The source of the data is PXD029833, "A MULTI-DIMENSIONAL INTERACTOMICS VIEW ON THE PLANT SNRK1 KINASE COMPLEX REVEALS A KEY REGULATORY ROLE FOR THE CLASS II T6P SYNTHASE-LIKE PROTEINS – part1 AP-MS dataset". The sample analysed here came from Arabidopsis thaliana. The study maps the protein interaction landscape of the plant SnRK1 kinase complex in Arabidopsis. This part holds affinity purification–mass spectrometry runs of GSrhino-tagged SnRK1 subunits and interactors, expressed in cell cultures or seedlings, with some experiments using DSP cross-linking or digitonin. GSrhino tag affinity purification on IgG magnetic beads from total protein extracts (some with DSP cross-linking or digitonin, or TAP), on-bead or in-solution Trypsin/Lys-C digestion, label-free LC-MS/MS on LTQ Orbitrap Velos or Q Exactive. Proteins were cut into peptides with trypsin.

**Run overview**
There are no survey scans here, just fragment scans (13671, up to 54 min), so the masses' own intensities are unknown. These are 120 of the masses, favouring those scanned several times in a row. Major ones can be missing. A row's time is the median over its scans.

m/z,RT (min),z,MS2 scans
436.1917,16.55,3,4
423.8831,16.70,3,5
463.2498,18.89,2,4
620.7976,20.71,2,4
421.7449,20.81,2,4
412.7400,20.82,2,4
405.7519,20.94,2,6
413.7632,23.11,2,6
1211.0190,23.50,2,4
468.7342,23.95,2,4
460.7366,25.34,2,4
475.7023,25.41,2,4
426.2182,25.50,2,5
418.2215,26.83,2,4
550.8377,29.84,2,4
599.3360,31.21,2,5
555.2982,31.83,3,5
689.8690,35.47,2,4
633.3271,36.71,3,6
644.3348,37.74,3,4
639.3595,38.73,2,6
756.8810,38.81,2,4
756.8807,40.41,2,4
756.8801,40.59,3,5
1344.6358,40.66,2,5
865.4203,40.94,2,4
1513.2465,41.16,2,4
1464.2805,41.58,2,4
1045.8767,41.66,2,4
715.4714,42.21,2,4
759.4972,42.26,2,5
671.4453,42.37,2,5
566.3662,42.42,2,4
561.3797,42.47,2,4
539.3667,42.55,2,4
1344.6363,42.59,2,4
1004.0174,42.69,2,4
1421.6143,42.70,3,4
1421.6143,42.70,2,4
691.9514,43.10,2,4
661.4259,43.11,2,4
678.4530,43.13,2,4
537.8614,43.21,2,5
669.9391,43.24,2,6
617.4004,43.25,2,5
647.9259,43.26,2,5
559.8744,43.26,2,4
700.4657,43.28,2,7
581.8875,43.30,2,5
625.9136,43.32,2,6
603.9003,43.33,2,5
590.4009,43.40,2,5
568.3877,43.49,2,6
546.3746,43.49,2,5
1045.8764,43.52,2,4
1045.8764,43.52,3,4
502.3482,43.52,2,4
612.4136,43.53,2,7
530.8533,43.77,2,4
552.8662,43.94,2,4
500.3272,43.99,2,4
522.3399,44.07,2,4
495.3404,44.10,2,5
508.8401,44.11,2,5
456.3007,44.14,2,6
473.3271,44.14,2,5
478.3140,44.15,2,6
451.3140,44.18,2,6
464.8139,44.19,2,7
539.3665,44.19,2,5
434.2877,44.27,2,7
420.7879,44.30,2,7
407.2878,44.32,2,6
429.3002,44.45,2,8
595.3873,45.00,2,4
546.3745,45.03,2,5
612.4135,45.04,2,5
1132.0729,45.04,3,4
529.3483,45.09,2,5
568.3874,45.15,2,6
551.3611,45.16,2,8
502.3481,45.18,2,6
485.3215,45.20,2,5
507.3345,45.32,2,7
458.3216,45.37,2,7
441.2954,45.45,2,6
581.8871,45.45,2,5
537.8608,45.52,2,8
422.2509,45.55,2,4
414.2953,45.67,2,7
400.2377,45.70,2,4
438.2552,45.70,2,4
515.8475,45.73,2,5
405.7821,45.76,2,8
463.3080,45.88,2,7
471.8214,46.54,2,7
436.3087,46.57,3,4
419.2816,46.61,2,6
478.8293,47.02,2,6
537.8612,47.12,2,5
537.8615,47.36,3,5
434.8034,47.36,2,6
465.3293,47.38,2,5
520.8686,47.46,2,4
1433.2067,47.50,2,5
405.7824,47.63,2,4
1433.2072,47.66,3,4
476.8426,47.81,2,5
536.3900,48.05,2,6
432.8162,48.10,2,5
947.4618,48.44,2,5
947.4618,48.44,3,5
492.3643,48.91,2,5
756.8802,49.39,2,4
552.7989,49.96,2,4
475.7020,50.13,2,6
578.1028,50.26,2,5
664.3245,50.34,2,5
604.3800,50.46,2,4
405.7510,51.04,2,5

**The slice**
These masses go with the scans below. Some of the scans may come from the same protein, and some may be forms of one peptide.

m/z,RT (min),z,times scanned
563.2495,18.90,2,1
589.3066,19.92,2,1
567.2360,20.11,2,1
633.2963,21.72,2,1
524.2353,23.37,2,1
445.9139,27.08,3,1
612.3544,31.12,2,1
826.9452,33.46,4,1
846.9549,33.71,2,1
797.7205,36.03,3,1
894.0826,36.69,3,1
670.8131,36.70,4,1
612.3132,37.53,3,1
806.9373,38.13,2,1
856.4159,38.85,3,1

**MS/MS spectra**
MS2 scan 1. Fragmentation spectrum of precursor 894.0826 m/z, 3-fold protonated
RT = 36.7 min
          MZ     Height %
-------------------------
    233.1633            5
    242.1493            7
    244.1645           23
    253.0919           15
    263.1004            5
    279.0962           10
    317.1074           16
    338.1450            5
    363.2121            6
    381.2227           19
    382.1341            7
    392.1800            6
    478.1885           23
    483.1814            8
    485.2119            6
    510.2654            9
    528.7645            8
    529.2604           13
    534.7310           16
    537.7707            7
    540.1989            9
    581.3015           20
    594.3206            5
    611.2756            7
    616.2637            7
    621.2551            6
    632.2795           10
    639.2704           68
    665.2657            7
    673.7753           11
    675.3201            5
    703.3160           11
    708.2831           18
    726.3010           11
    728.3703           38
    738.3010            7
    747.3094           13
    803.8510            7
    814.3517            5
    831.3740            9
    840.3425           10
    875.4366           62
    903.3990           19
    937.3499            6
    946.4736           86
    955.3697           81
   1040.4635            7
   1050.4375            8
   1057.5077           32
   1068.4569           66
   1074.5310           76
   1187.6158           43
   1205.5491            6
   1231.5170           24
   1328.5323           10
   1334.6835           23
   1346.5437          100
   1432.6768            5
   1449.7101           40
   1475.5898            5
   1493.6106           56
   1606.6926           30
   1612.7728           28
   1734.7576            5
Best match: HDETGVSNDLYDFLQAFFAEHPK
How sure: secure
Protein: Serine carboxypeptidase-like 49 (SCPL49, P32826)
Peak labels:
242.1493	internal LQ
244.1645	y2
253.0919	b2
263.1004	internal DF
279.0962	internal YD
317.1074	internal SND
338.1450	internal AEH
363.2121	y3-H2O
381.2227	y3
382.1341	b3
392.1800	internal DLY
478.1885	b9^2+
483.1814	b4
485.2119	internal FAEH
510.2654	y4
528.7645	y9-H2O^2+
529.2604	y9-NH3^2+
534.7310	b10^2+
537.7707	y9^2+
540.1989	b5
581.3015	y5
611.2756	a6
616.2637	b11^2+
621.2551	b6-H2O
639.2704	b6
665.2657	b12-NH3^2+
673.7753	b12^2+
726.3010	b7
728.3703	y6
738.3010	b13-H2O^2+
747.3094	b13^2+
803.8510	b14^2+
840.3425	b8
875.4366	y7
903.3990	b16^2+
946.4736	y8
955.3697	b9
1040.4635	a10
1050.4375	b10-H2O
1057.5077	y9-NH3
1068.4569	b10
1074.5310	y9
1187.6158	y10
1231.5170	b11
1328.5323	b12-H2O
1334.6835	y11
1346.5437	b12
1432.6768	y12-NH3
1449.7101	y12
1475.5898	b13-H2O
1493.6106	b13
1606.6926	b14
1612.7728	y13
1734.7576	b15

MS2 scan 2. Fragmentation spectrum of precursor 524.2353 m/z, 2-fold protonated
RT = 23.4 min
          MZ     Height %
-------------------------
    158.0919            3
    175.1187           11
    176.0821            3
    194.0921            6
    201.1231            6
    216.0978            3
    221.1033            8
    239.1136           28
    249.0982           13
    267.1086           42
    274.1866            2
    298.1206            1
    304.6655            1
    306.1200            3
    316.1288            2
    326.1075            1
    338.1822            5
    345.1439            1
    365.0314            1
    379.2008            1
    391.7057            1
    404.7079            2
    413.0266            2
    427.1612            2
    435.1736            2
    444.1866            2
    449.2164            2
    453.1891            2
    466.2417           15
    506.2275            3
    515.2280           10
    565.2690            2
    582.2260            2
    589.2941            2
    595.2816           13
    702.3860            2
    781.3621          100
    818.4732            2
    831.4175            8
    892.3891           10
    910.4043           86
Best match: HEWEQYR
How sure: secure
Protein: hypothetical protein (AT9943_LOCUS19557, A0A7G2FF39)
Peak labels:
158.0919	y1-NH3
175.1187	y1
239.1136	a2
249.0982	b2-H2O
267.1086	b2
298.1206	internal EW-H2O
316.1288	internal EW
338.1822	y2
435.1736	b3-H2O
444.1866	internal WEQ
449.2164	y3-NH3
453.1891	b3
466.2417	y3
515.2280	precursor-H2O^2+
582.2260	b4
595.2816	y4
781.3621	y5
892.3891	y6-H2O
910.4043	y6

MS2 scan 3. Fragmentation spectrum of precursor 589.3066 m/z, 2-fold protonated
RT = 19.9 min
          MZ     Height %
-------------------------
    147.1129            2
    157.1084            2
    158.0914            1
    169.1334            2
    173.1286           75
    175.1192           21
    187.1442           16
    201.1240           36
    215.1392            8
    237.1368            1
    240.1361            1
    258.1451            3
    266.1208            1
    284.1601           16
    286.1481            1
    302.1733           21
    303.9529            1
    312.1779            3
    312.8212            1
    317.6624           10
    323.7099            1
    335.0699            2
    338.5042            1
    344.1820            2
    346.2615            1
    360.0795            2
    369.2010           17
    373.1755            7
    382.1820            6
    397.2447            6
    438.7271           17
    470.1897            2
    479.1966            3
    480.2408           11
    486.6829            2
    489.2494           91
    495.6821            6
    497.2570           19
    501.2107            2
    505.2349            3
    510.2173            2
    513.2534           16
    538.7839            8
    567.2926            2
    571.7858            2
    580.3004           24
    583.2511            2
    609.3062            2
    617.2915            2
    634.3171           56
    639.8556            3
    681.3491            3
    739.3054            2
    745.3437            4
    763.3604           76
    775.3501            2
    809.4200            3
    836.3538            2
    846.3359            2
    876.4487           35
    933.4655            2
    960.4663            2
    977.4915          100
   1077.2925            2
Best match: TVTIEHQGHR
How sure: secure
Protein: Small-subunit processome Utp12 domain-containing protein (At3g21540, A0A654FBA3)
Peak labels:
157.1084	y1-H2O
158.0914	y1-NH3
173.1286	a2
175.1192	y1
187.1442	internal TI-CO
201.1240	b2
215.1392	internal TI
284.1601	b3-H2O
302.1733	b3
312.1779	y2
317.6624	y5^2+
344.1820	internal TIE
369.2010	y3
373.1755	y6-H2O^2+
382.1820	y6^2+
397.2447	b4-H2O
438.7271	y7^2+
489.2494	y8^2+
497.2570	y4
538.7839	y9^2+
580.3004	precursor-H2O^2+
617.2915	y5-NH3
634.3171	y5
681.3491	b6
745.3437	y6-H2O
763.3604	y6
809.4200	b7
876.4487	y7
960.4663	y8-NH3
977.4915	y8

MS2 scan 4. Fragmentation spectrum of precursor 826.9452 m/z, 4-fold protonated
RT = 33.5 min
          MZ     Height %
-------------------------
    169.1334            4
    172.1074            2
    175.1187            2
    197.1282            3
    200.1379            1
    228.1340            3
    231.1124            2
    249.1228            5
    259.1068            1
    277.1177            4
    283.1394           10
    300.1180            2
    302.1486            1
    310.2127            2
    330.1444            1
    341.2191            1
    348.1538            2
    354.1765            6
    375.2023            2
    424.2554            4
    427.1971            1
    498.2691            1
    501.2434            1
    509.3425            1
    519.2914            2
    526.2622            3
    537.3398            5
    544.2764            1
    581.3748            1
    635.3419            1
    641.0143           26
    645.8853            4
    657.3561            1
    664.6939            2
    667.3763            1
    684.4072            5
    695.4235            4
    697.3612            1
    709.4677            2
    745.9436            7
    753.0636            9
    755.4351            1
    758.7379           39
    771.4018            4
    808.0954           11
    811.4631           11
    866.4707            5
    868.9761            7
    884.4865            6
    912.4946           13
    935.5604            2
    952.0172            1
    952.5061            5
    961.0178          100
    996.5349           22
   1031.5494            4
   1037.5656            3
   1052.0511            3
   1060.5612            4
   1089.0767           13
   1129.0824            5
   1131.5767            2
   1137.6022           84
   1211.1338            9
Best match: EFAPVINLFPGQAPSDMTVAQRPEKPPVLR
How sure: secure
Protein: Protein RDM16 (RDM16, Q9C7E7)
Peak labels:
169.1334	internal PV-CO
175.1187	y1
197.1282	internal PV
200.1379	internal IN-CO
228.1340	internal IN
249.1228	a2
259.1068	b2-H2O
277.1177	b2
283.1394	internal PGQ
300.1180	internal PSD
302.1486	internal FPG
310.2127	internal PVI
330.1444	b3-H2O
341.2191	internal INL
348.1538	b3
354.1765	internal PGQA
375.2023	internal NLF
424.2554	internal PVIN
427.1971	b4-H2O
526.2622	b5-H2O
537.3398	internal PVINL
544.2764	b5
581.3748	y5
641.0143	y17^3+
645.8853	y11^2+
657.3561	b6
664.6939	y18^3+
684.4072	internal PVINLF
695.4235	y12^2+
709.4677	y6
745.9436	y13^2+
758.7379	y21^3+
771.4018	b7
811.4631	y14^2+
866.4707	b8-H2O
868.9761	y15^2+
884.4865	b8
912.4946	y16^2+
935.5604	y8
952.0172	y17-H2O^2+
952.5061	y17-NH3^2+
961.0178	y17^2+
996.5349	y18^2+
1031.5494	b9
1052.0511	y19-NH3^2+
1060.5612	y19^2+
1089.0767	y20^2+
1129.0824	y21-NH3^2+
1137.6022	y21^2+
1211.1338	y22^2+

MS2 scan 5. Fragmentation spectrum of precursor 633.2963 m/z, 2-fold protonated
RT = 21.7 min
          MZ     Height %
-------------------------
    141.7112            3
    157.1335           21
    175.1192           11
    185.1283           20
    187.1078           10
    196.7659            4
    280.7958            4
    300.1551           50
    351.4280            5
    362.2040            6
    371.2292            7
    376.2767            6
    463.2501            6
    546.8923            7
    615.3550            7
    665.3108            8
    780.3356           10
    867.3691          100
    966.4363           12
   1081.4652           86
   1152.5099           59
Best match: IADVSDSDTSQK
How sure: secure
Protein: LOW protein: zinc finger CCCH domain protein (AXX17_At5g52390, A0A178UDP8)
Peak labels:
157.1335	a2
185.1283	b2
187.1078	internal VS
300.1551	b3
362.2040	y3
463.2501	y4
665.3108	y6
780.3356	y7
867.3691	y8
966.4363	y9
1081.4652	y10
1152.5099	y11

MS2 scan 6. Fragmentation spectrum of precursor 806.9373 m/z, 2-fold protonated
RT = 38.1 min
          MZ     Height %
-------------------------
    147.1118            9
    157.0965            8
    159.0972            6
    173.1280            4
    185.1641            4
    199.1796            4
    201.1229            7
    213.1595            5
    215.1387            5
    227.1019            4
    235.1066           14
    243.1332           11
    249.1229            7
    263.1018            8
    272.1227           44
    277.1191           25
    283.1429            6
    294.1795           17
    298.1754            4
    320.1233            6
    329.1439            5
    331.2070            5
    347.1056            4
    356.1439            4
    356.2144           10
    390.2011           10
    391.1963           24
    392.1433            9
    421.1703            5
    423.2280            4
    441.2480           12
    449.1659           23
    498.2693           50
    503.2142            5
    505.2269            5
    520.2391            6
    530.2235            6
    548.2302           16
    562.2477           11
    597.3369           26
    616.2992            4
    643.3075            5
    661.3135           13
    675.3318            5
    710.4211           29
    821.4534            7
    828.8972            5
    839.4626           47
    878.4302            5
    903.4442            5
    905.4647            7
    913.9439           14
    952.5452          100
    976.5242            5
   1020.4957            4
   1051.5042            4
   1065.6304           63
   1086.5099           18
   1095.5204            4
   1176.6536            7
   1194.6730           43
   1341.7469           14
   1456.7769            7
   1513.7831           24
Best match: VGDFEILELVGFFK
How sure: secure
Protein: Coronatine-insensitive protein 1 (COI1, O04197)
Peak labels:
147.1118	y1
157.0965	b2
185.1641	internal LV-CO
213.1595	internal LV
215.1387	internal EI-CO
235.1066	internal DF-CO
243.1332	internal EI
249.1229	internal FE-CO
263.1018	internal DF
272.1227	b3
277.1191	internal FE
294.1795	y2
320.1233	internal GDF
356.2144	internal EIL
390.2011	internal FEI
392.1433	internal DFE
441.2480	y3
449.1659	internal GDFE
498.2693	y4
505.2269	internal DFEI
520.2391	a5
530.2235	b5-H2O
548.2302	b5
597.3369	y5
643.3075	b6-H2O
661.3135	b6
710.4211	y6
821.4534	y7-H2O
839.4626	y7
903.4442	b8
952.5452	y8
1065.6304	y9
1176.6536	y10-H2O
1194.6730	y10
1341.7469	y11
1456.7769	y12
1513.7831	y13

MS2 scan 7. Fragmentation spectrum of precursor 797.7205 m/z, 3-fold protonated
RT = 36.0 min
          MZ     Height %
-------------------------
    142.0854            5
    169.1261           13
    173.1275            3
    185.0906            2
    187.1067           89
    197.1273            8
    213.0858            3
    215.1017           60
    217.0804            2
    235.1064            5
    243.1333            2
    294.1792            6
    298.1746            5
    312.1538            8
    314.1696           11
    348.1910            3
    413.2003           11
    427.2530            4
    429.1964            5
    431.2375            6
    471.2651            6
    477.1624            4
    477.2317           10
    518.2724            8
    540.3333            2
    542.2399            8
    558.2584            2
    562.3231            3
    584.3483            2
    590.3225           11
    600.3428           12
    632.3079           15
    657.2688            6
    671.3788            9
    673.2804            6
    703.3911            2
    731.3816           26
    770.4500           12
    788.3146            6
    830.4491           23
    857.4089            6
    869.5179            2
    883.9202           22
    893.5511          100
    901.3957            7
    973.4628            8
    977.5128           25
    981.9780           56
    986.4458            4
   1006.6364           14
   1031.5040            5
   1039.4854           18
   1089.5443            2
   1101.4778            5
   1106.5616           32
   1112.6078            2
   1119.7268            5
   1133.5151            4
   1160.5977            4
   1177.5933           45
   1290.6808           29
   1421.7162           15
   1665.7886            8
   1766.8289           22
Best match: DVVDPVTDEMLAEFVVNSHFK
How sure: secure
Protein: DNA replication licensing factor MCM2 (MCM2, Q9LPD9)
Peak labels:
185.0906	internal DP-CO
187.1067	a2
197.1273	internal PV
213.0858	internal DP
215.1017	b2
217.0804	internal TD
294.1792	y2
298.1746	internal PVT
312.1538	internal VDP
314.1696	b3
413.2003	internal DPVT
429.1964	b4
431.2375	y3
477.1624	internal TDEM
518.2724	y4
542.2399	internal PVTDE
632.3079	y5
673.2804	internal PVTDEM
731.3816	y6
830.4491	y7
883.9202	y15^2+
973.4628	y17-NH3^2+
977.5128	y8
981.9780	y17^2+
1039.4854	y18^2+
1089.5443	y9-NH3
1101.4778	b10
1106.5616	y9
1177.5933	y10
1290.6808	y11
1421.7162	y12
1665.7886	y14
1766.8289	y15

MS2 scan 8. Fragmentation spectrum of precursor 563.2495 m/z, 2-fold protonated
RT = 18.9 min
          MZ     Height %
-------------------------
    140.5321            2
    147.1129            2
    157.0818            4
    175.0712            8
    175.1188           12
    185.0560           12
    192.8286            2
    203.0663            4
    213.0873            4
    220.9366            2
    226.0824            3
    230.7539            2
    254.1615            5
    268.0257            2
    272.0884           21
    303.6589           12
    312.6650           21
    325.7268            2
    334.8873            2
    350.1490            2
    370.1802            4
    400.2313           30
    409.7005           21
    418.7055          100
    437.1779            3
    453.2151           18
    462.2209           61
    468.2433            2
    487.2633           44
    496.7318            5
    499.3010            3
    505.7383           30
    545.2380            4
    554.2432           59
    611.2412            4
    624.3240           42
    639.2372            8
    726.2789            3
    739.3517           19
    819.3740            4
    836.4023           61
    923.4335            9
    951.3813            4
Best match: DSSPDHSPQR
How sure: secure
Protein: Protein RDM16 (RDM16, Q9C7E7)
Peak labels:
175.0712	a2
175.1188	y1
185.0560	b2-H2O
203.0663	b2
213.0873	internal PD
272.0884	b3-H2O
303.6589	y5-H2O^2+
312.6650	y5^2+
350.1490	internal PDH
370.1802	y6^2+
400.2313	y3
409.7005	y7-H2O^2+
418.7055	y7^2+
437.1779	internal SPDH
453.2151	y8-H2O^2+
462.2209	y8^2+
487.2633	y4
496.7318	y9-H2O^2+
505.7383	y9^2+
554.2432	precursor-H2O^2+
611.2412	a6
624.3240	y5
639.2372	b6
726.2789	b7
739.3517	y6
819.3740	y7-NH3
836.4023	y7
923.4335	y8
951.3813	b9

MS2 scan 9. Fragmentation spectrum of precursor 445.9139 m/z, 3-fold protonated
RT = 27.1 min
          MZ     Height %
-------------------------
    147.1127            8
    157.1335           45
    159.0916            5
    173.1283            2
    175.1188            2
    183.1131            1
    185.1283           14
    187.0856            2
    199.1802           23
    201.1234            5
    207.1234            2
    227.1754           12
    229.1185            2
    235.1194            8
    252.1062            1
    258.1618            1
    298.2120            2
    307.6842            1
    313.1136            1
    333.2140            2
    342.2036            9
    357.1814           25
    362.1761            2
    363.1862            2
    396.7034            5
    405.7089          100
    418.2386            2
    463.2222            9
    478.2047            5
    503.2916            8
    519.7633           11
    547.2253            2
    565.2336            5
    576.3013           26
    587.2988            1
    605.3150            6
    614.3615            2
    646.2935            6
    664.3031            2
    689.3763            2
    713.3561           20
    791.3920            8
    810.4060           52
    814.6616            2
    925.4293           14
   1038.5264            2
Best match: ALLLDPHNESVK
How sure: secure
Protein: Tetratricopeptide repeat (TPR)-like superfamily protein (TPR8, F4JG03)
Peak labels:
147.1127	y1
157.1335	a2
185.1283	b2
199.1802	internal LL-CO
201.1234	internal LD-CO
207.1234	internal PH-CO
227.1754	internal LL
229.1185	internal LD
235.1194	internal PH
298.2120	b3
333.2140	y3
342.2036	internal LLD
357.1814	y6^2+
396.7034	y7-H2O^2+
405.7089	y7^2+
463.2222	y8^2+
478.2047	internal PHNE
519.7633	y9^2+
565.2336	internal PHNES
576.3013	y5
664.3031	internal PHNESV
713.3561	y6
810.4060	y7
925.4293	y8
1038.5264	y9

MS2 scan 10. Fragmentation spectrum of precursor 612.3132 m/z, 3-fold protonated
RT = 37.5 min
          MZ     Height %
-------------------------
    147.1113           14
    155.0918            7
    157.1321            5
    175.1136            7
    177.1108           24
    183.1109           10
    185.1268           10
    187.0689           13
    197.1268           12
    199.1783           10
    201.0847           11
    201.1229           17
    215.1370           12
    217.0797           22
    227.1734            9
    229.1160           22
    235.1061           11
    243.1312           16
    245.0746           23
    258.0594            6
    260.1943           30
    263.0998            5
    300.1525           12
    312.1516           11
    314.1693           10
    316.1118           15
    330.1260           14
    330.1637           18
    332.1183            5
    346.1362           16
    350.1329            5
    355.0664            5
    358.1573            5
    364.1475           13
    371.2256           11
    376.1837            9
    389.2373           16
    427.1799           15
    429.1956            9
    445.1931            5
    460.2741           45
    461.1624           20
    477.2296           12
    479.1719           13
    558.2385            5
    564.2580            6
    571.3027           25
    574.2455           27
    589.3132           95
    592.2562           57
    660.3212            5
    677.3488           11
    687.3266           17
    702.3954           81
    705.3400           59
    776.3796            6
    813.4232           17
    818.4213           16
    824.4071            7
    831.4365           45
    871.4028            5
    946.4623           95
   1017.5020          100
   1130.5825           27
Best match: LDFSEILADEIEAELK
How sure: secure
Protein: Probable nucleolar protein 5-1 (NOP5-1, O04658)
Peak labels:
147.1113	y1
157.1321	internal LA-CO
185.1268	internal LA
187.0689	internal AD
199.1783	internal IL-CO
201.0847	internal EA
201.1229	a2
215.1370	internal EI-CO
217.0797	internal SE
227.1734	internal IL
229.1160	b2
235.1061	internal FS
243.1312	internal EI
245.0746	internal DE
260.1943	y2
263.0998	internal DF
300.1525	internal LAD
312.1516	internal SEI-H2O
314.1693	internal IEA
316.1118	internal ADE
330.1260	internal EAE
330.1637	internal SEI
332.1183	internal DFS-H2O
346.1362	internal FSE-H2O
350.1329	internal DFS
358.1573	internal DEI
364.1475	internal FSE
371.2256	y3-H2O
376.1837	b3
389.2373	y3
429.1956	internal LADE
460.2741	y4
477.2296	internal FSEI
479.1719	internal DFSE
564.2580	a5
571.3027	y5-H2O
574.2455	b5-H2O
589.3132	y5
592.2562	b5
677.3488	a6
687.3266	b6-H2O
702.3954	y6
705.3400	b6
813.4232	y7-H2O
818.4213	b7
831.4365	y7
946.4623	y8
1017.5020	y9
1130.5825	y10

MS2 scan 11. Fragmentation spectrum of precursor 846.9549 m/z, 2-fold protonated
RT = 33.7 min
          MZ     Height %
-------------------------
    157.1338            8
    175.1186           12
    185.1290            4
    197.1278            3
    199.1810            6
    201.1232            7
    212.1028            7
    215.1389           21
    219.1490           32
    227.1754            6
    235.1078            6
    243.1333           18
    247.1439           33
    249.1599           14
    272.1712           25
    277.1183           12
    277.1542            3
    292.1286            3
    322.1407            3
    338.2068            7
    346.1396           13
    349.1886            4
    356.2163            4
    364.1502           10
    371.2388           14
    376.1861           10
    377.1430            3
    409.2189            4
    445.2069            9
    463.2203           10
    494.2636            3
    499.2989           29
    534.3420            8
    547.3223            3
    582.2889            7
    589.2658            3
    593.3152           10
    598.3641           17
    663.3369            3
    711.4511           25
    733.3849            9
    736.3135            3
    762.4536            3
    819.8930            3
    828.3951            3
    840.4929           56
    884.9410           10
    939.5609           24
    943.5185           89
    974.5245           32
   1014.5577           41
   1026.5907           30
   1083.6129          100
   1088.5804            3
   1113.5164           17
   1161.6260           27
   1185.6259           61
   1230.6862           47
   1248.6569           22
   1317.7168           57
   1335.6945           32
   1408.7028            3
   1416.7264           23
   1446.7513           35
Best match: VFESFGSVELVQVPR
How sure: secure
Protein: Splicing factor, CC1-like protein (At2g16940, F4ILE1)
Peak labels:
175.1186	y1
197.1278	internal VP
215.1389	internal EL-CO
219.1490	a2
235.1078	internal SF
243.1333	internal EL
247.1439	b2
272.1712	y2
277.1183	internal FE
292.1286	internal SFG
346.1396	internal FES-H2O
364.1502	internal FES
371.2388	y3
376.1861	b3
445.2069	b4-H2O
463.2203	b4
499.2989	y4
598.3641	y5
711.4511	y6
840.4929	y7
939.5609	y8
1026.5907	y9
1083.6129	y10
1230.6862	y11
1317.7168	y12
1446.7513	y13

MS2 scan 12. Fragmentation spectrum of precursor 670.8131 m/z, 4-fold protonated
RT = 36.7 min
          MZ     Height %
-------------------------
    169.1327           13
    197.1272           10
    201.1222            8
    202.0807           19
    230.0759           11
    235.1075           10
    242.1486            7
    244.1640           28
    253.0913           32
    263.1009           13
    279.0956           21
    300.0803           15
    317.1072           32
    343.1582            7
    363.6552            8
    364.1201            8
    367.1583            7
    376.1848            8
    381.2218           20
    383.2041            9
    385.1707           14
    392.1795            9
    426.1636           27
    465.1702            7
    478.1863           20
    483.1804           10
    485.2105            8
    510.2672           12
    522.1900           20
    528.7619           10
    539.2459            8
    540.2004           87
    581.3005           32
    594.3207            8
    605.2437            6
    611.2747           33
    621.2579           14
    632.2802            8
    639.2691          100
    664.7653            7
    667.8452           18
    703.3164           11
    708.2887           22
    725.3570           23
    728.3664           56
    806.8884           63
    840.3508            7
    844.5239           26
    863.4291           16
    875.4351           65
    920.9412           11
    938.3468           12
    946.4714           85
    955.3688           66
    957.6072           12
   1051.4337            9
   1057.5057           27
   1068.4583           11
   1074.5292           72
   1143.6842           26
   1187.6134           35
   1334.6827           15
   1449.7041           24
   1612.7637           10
Same neutral mass as scan 1, at another charge and at about the same time. Shared peaks include scan 1's y6, y7, y8, y9, y10, y11, y12 and y13.
Best match: HDETGVSNDLYDFLQAFFAEHPK
How sure: secure
Protein: Serine carboxypeptidase-like 49 (SCPL49, P32826)
Peak labels:
202.0807	internal SN
230.0759	internal ND
235.1075	internal DF-CO
242.1486	internal LQ
244.1640	y2
253.0913	b2
263.1009	internal DF
279.0956	internal YD
317.1072	internal SND
343.1582	internal NDL
363.6552	b7^2+
364.1201	b3-H2O
376.1848	internal DFL
381.2218	y3
392.1795	internal DLY
426.1636	internal YDF
465.1702	b4-H2O
478.1863	b9^2+
483.1804	b4
485.2105	internal FAEH
510.2672	y4
522.1900	b5-H2O
528.7619	y9-H2O^2+
539.2459	internal LYDF
540.2004	b5
581.3005	y5
611.2747	a6
621.2579	b6-H2O
639.2691	b6
664.7653	b12-H2O^2+
667.8452	y11^2+
708.2887	b7-H2O
725.3570	y12^2+
728.3664	y6
806.8884	y13^2+
840.3508	b8
863.4291	y14^2+
875.4351	y7
920.9412	y15^2+
938.3468	b9-NH3
946.4714	y8
955.3688	b9
1051.4337	b10-NH3
1057.5057	y9-NH3
1068.4583	b10
1074.5292	y9
1187.6134	y10
1334.6827	y11
1449.7041	y12
1612.7637	y13

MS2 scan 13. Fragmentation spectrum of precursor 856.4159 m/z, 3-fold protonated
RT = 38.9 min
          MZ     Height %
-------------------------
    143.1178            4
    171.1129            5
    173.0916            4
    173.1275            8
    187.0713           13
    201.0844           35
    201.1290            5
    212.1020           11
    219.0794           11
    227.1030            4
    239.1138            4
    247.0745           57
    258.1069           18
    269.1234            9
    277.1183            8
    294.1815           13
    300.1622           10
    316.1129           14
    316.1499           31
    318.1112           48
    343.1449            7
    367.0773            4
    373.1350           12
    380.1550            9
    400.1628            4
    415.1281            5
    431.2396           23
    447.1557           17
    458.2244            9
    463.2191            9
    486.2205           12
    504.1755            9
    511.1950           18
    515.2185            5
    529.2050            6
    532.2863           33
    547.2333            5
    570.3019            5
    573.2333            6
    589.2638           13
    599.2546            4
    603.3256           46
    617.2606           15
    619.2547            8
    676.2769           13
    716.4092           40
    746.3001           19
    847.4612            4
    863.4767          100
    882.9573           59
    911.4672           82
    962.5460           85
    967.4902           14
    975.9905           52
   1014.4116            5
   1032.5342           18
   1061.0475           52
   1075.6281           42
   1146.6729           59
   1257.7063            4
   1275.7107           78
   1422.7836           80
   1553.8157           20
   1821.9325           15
Best match: MDAEGLEGPNMFEALVFLATHFK
How sure: secure
Protein: Anaphase-promoting complex subunit 8 (APC8, Q9STS3)
Peak labels:
143.1178	internal GL-CO
171.1129	internal GL
173.0916	internal AT
187.0713	internal DA
212.1020	internal PN
219.0794	a2
239.1138	internal TH
247.0745	b2
258.1069	internal AEG
269.1234	internal GPN
277.1183	internal FE
294.1815	y2
316.1129	internal DAE
318.1112	b3
343.1449	internal PNM
373.1350	internal DAEG
400.1628	internal GPNM
431.2396	y3
447.1557	b4
504.1755	b5
532.2863	y4
589.2638	a6
599.2546	b6-H2O
603.3256	y5
617.2606	b6
619.2547	internal PNMFE
716.4092	y6
746.3001	b7
863.4767	y7
882.9573	y15^2+
911.4672	y16^2+
962.5460	y8
975.9905	y17^2+
1014.4116	b10
1032.5342	y18^2+
1061.0475	y19^2+
1075.6281	y9
1146.6729	y10
1257.7063	y11-H2O
1275.7107	y11
1422.7836	y12
1553.8157	y13
1821.9325	y16

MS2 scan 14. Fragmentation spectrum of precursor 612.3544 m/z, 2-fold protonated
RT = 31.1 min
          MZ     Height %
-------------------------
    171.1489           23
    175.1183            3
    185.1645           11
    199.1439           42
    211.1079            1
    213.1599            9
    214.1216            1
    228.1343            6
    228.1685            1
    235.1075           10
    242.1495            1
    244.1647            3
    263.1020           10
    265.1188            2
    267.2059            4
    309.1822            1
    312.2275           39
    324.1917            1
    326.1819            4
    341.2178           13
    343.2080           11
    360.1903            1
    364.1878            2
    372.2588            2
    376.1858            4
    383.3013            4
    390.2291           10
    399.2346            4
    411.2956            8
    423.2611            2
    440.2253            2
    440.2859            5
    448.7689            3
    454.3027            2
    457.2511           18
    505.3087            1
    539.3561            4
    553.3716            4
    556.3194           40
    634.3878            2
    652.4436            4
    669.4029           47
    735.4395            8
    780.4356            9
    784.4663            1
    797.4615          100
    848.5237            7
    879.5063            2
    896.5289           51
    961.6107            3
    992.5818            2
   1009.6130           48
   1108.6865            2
Best match: DFLLTYVKPK
How sure: probable
Protein: DNA replication licensing factor MCM2 (MCM2, Q9LPD9)
Peak labels:
235.1075	a2
244.1647	y2
263.1020	b2
309.1822	y5-NH3^2+
372.2588	y3
376.1858	b3
454.3027	y4-NH3
634.3878	y5
735.4395	y6
848.5237	y7
961.6107	y8
1108.6865	y9

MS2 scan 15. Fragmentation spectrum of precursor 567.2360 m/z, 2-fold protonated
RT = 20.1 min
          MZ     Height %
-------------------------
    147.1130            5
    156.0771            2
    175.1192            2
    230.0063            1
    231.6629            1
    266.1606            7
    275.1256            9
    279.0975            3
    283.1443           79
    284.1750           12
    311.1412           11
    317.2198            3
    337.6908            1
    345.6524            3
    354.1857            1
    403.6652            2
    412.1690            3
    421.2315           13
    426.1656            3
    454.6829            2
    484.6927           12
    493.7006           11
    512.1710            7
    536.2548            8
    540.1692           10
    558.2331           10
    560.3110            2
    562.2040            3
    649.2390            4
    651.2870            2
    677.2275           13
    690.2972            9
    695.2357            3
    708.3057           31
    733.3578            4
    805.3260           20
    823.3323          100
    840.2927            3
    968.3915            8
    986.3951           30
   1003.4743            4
Best match: FYDGDDHHK
How sure: secure
Protein: LOW protein: zinc finger CCCH domain protein (AXX17_At5g52390, A0A178UDP8)
Peak labels:
147.1130	y1
266.1606	y2-H2O
275.1256	internal HH
279.0975	internal YD
283.1443	a2
284.1750	y2
311.1412	b2
345.6524	y6-H2O^2+
412.1690	y7^2+
421.2315	y3
426.1656	b3
484.6927	y8-H2O^2+
493.7006	y8^2+
536.2548	y4
558.2331	precursor-H2O^2+
651.2870	y5
690.2972	y6-H2O
695.2357	b6-H2O
708.3057	y6
805.3260	y7-H2O
823.3323	y7
968.3915	y8-H2O
986.3951	y8

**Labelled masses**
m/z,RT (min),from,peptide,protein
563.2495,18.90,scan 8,DSSPDHSPQR,RDM16
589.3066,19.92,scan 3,TVTIEHQGHR,Small-subunit processome Utp12 domain-containing protein (A0A654FBA3)
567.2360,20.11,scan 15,FYDGDDHHK,LOW protein: zinc finger CCCH domain protein (A0A178UDP8)
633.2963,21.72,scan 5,IADVSDSDTSQK,LOW protein: zinc finger CCCH domain protein (A0A178UDP8)
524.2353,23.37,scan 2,HEWEQYR,hypothetical protein (A0A7G2FF39)
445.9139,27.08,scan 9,ALLLDPHNESVK,TPR8
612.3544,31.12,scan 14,DFLLTYVKPK,MCM2
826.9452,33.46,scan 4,EFAPVINLFPGQAPSDMTVAQRPEKPPVLR,RDM16
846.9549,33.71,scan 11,VFESFGSVELVQVPR,"Splicing factor, CC1-like protein (F4ILE1)"
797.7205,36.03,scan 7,DVVDPVTDEMLAEFVVNSHFK,MCM2
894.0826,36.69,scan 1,HDETGVSNDLYDFLQAFFAEHPK,SCPL49
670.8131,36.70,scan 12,HDETGVSNDLYDFLQAFFAEHPK,SCPL49
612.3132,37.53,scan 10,LDFSEILADEIEAELK,NOP5-1
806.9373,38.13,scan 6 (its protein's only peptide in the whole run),VGDFEILELVGFFK,COI1 (rests on one peptide)
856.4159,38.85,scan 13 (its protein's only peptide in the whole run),MDAEGLEGPNMFEALVFLATHFK,APC8 (rests on one peptide)

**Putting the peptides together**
- Scans 4 and 8: 2 peptides of Protein RDM16 (RDM16, Q9C7E7). These scans cover residues 17-26 and 323-352 of its 786 residues.
- Scans 5 and 15: 2 peptides of LOW protein: zinc finger CCCH domain protein (AXX17_At5g52390, A0A178UDP8). These scans cover residues 158-166 and 984-995 of its 1168 residues.
- Scans 7 and 14: 2 peptides of DNA replication licensing factor MCM2 (MCM2, Q9LPD9). These scans cover residues 224-233 and 691-711 of its 936 residues.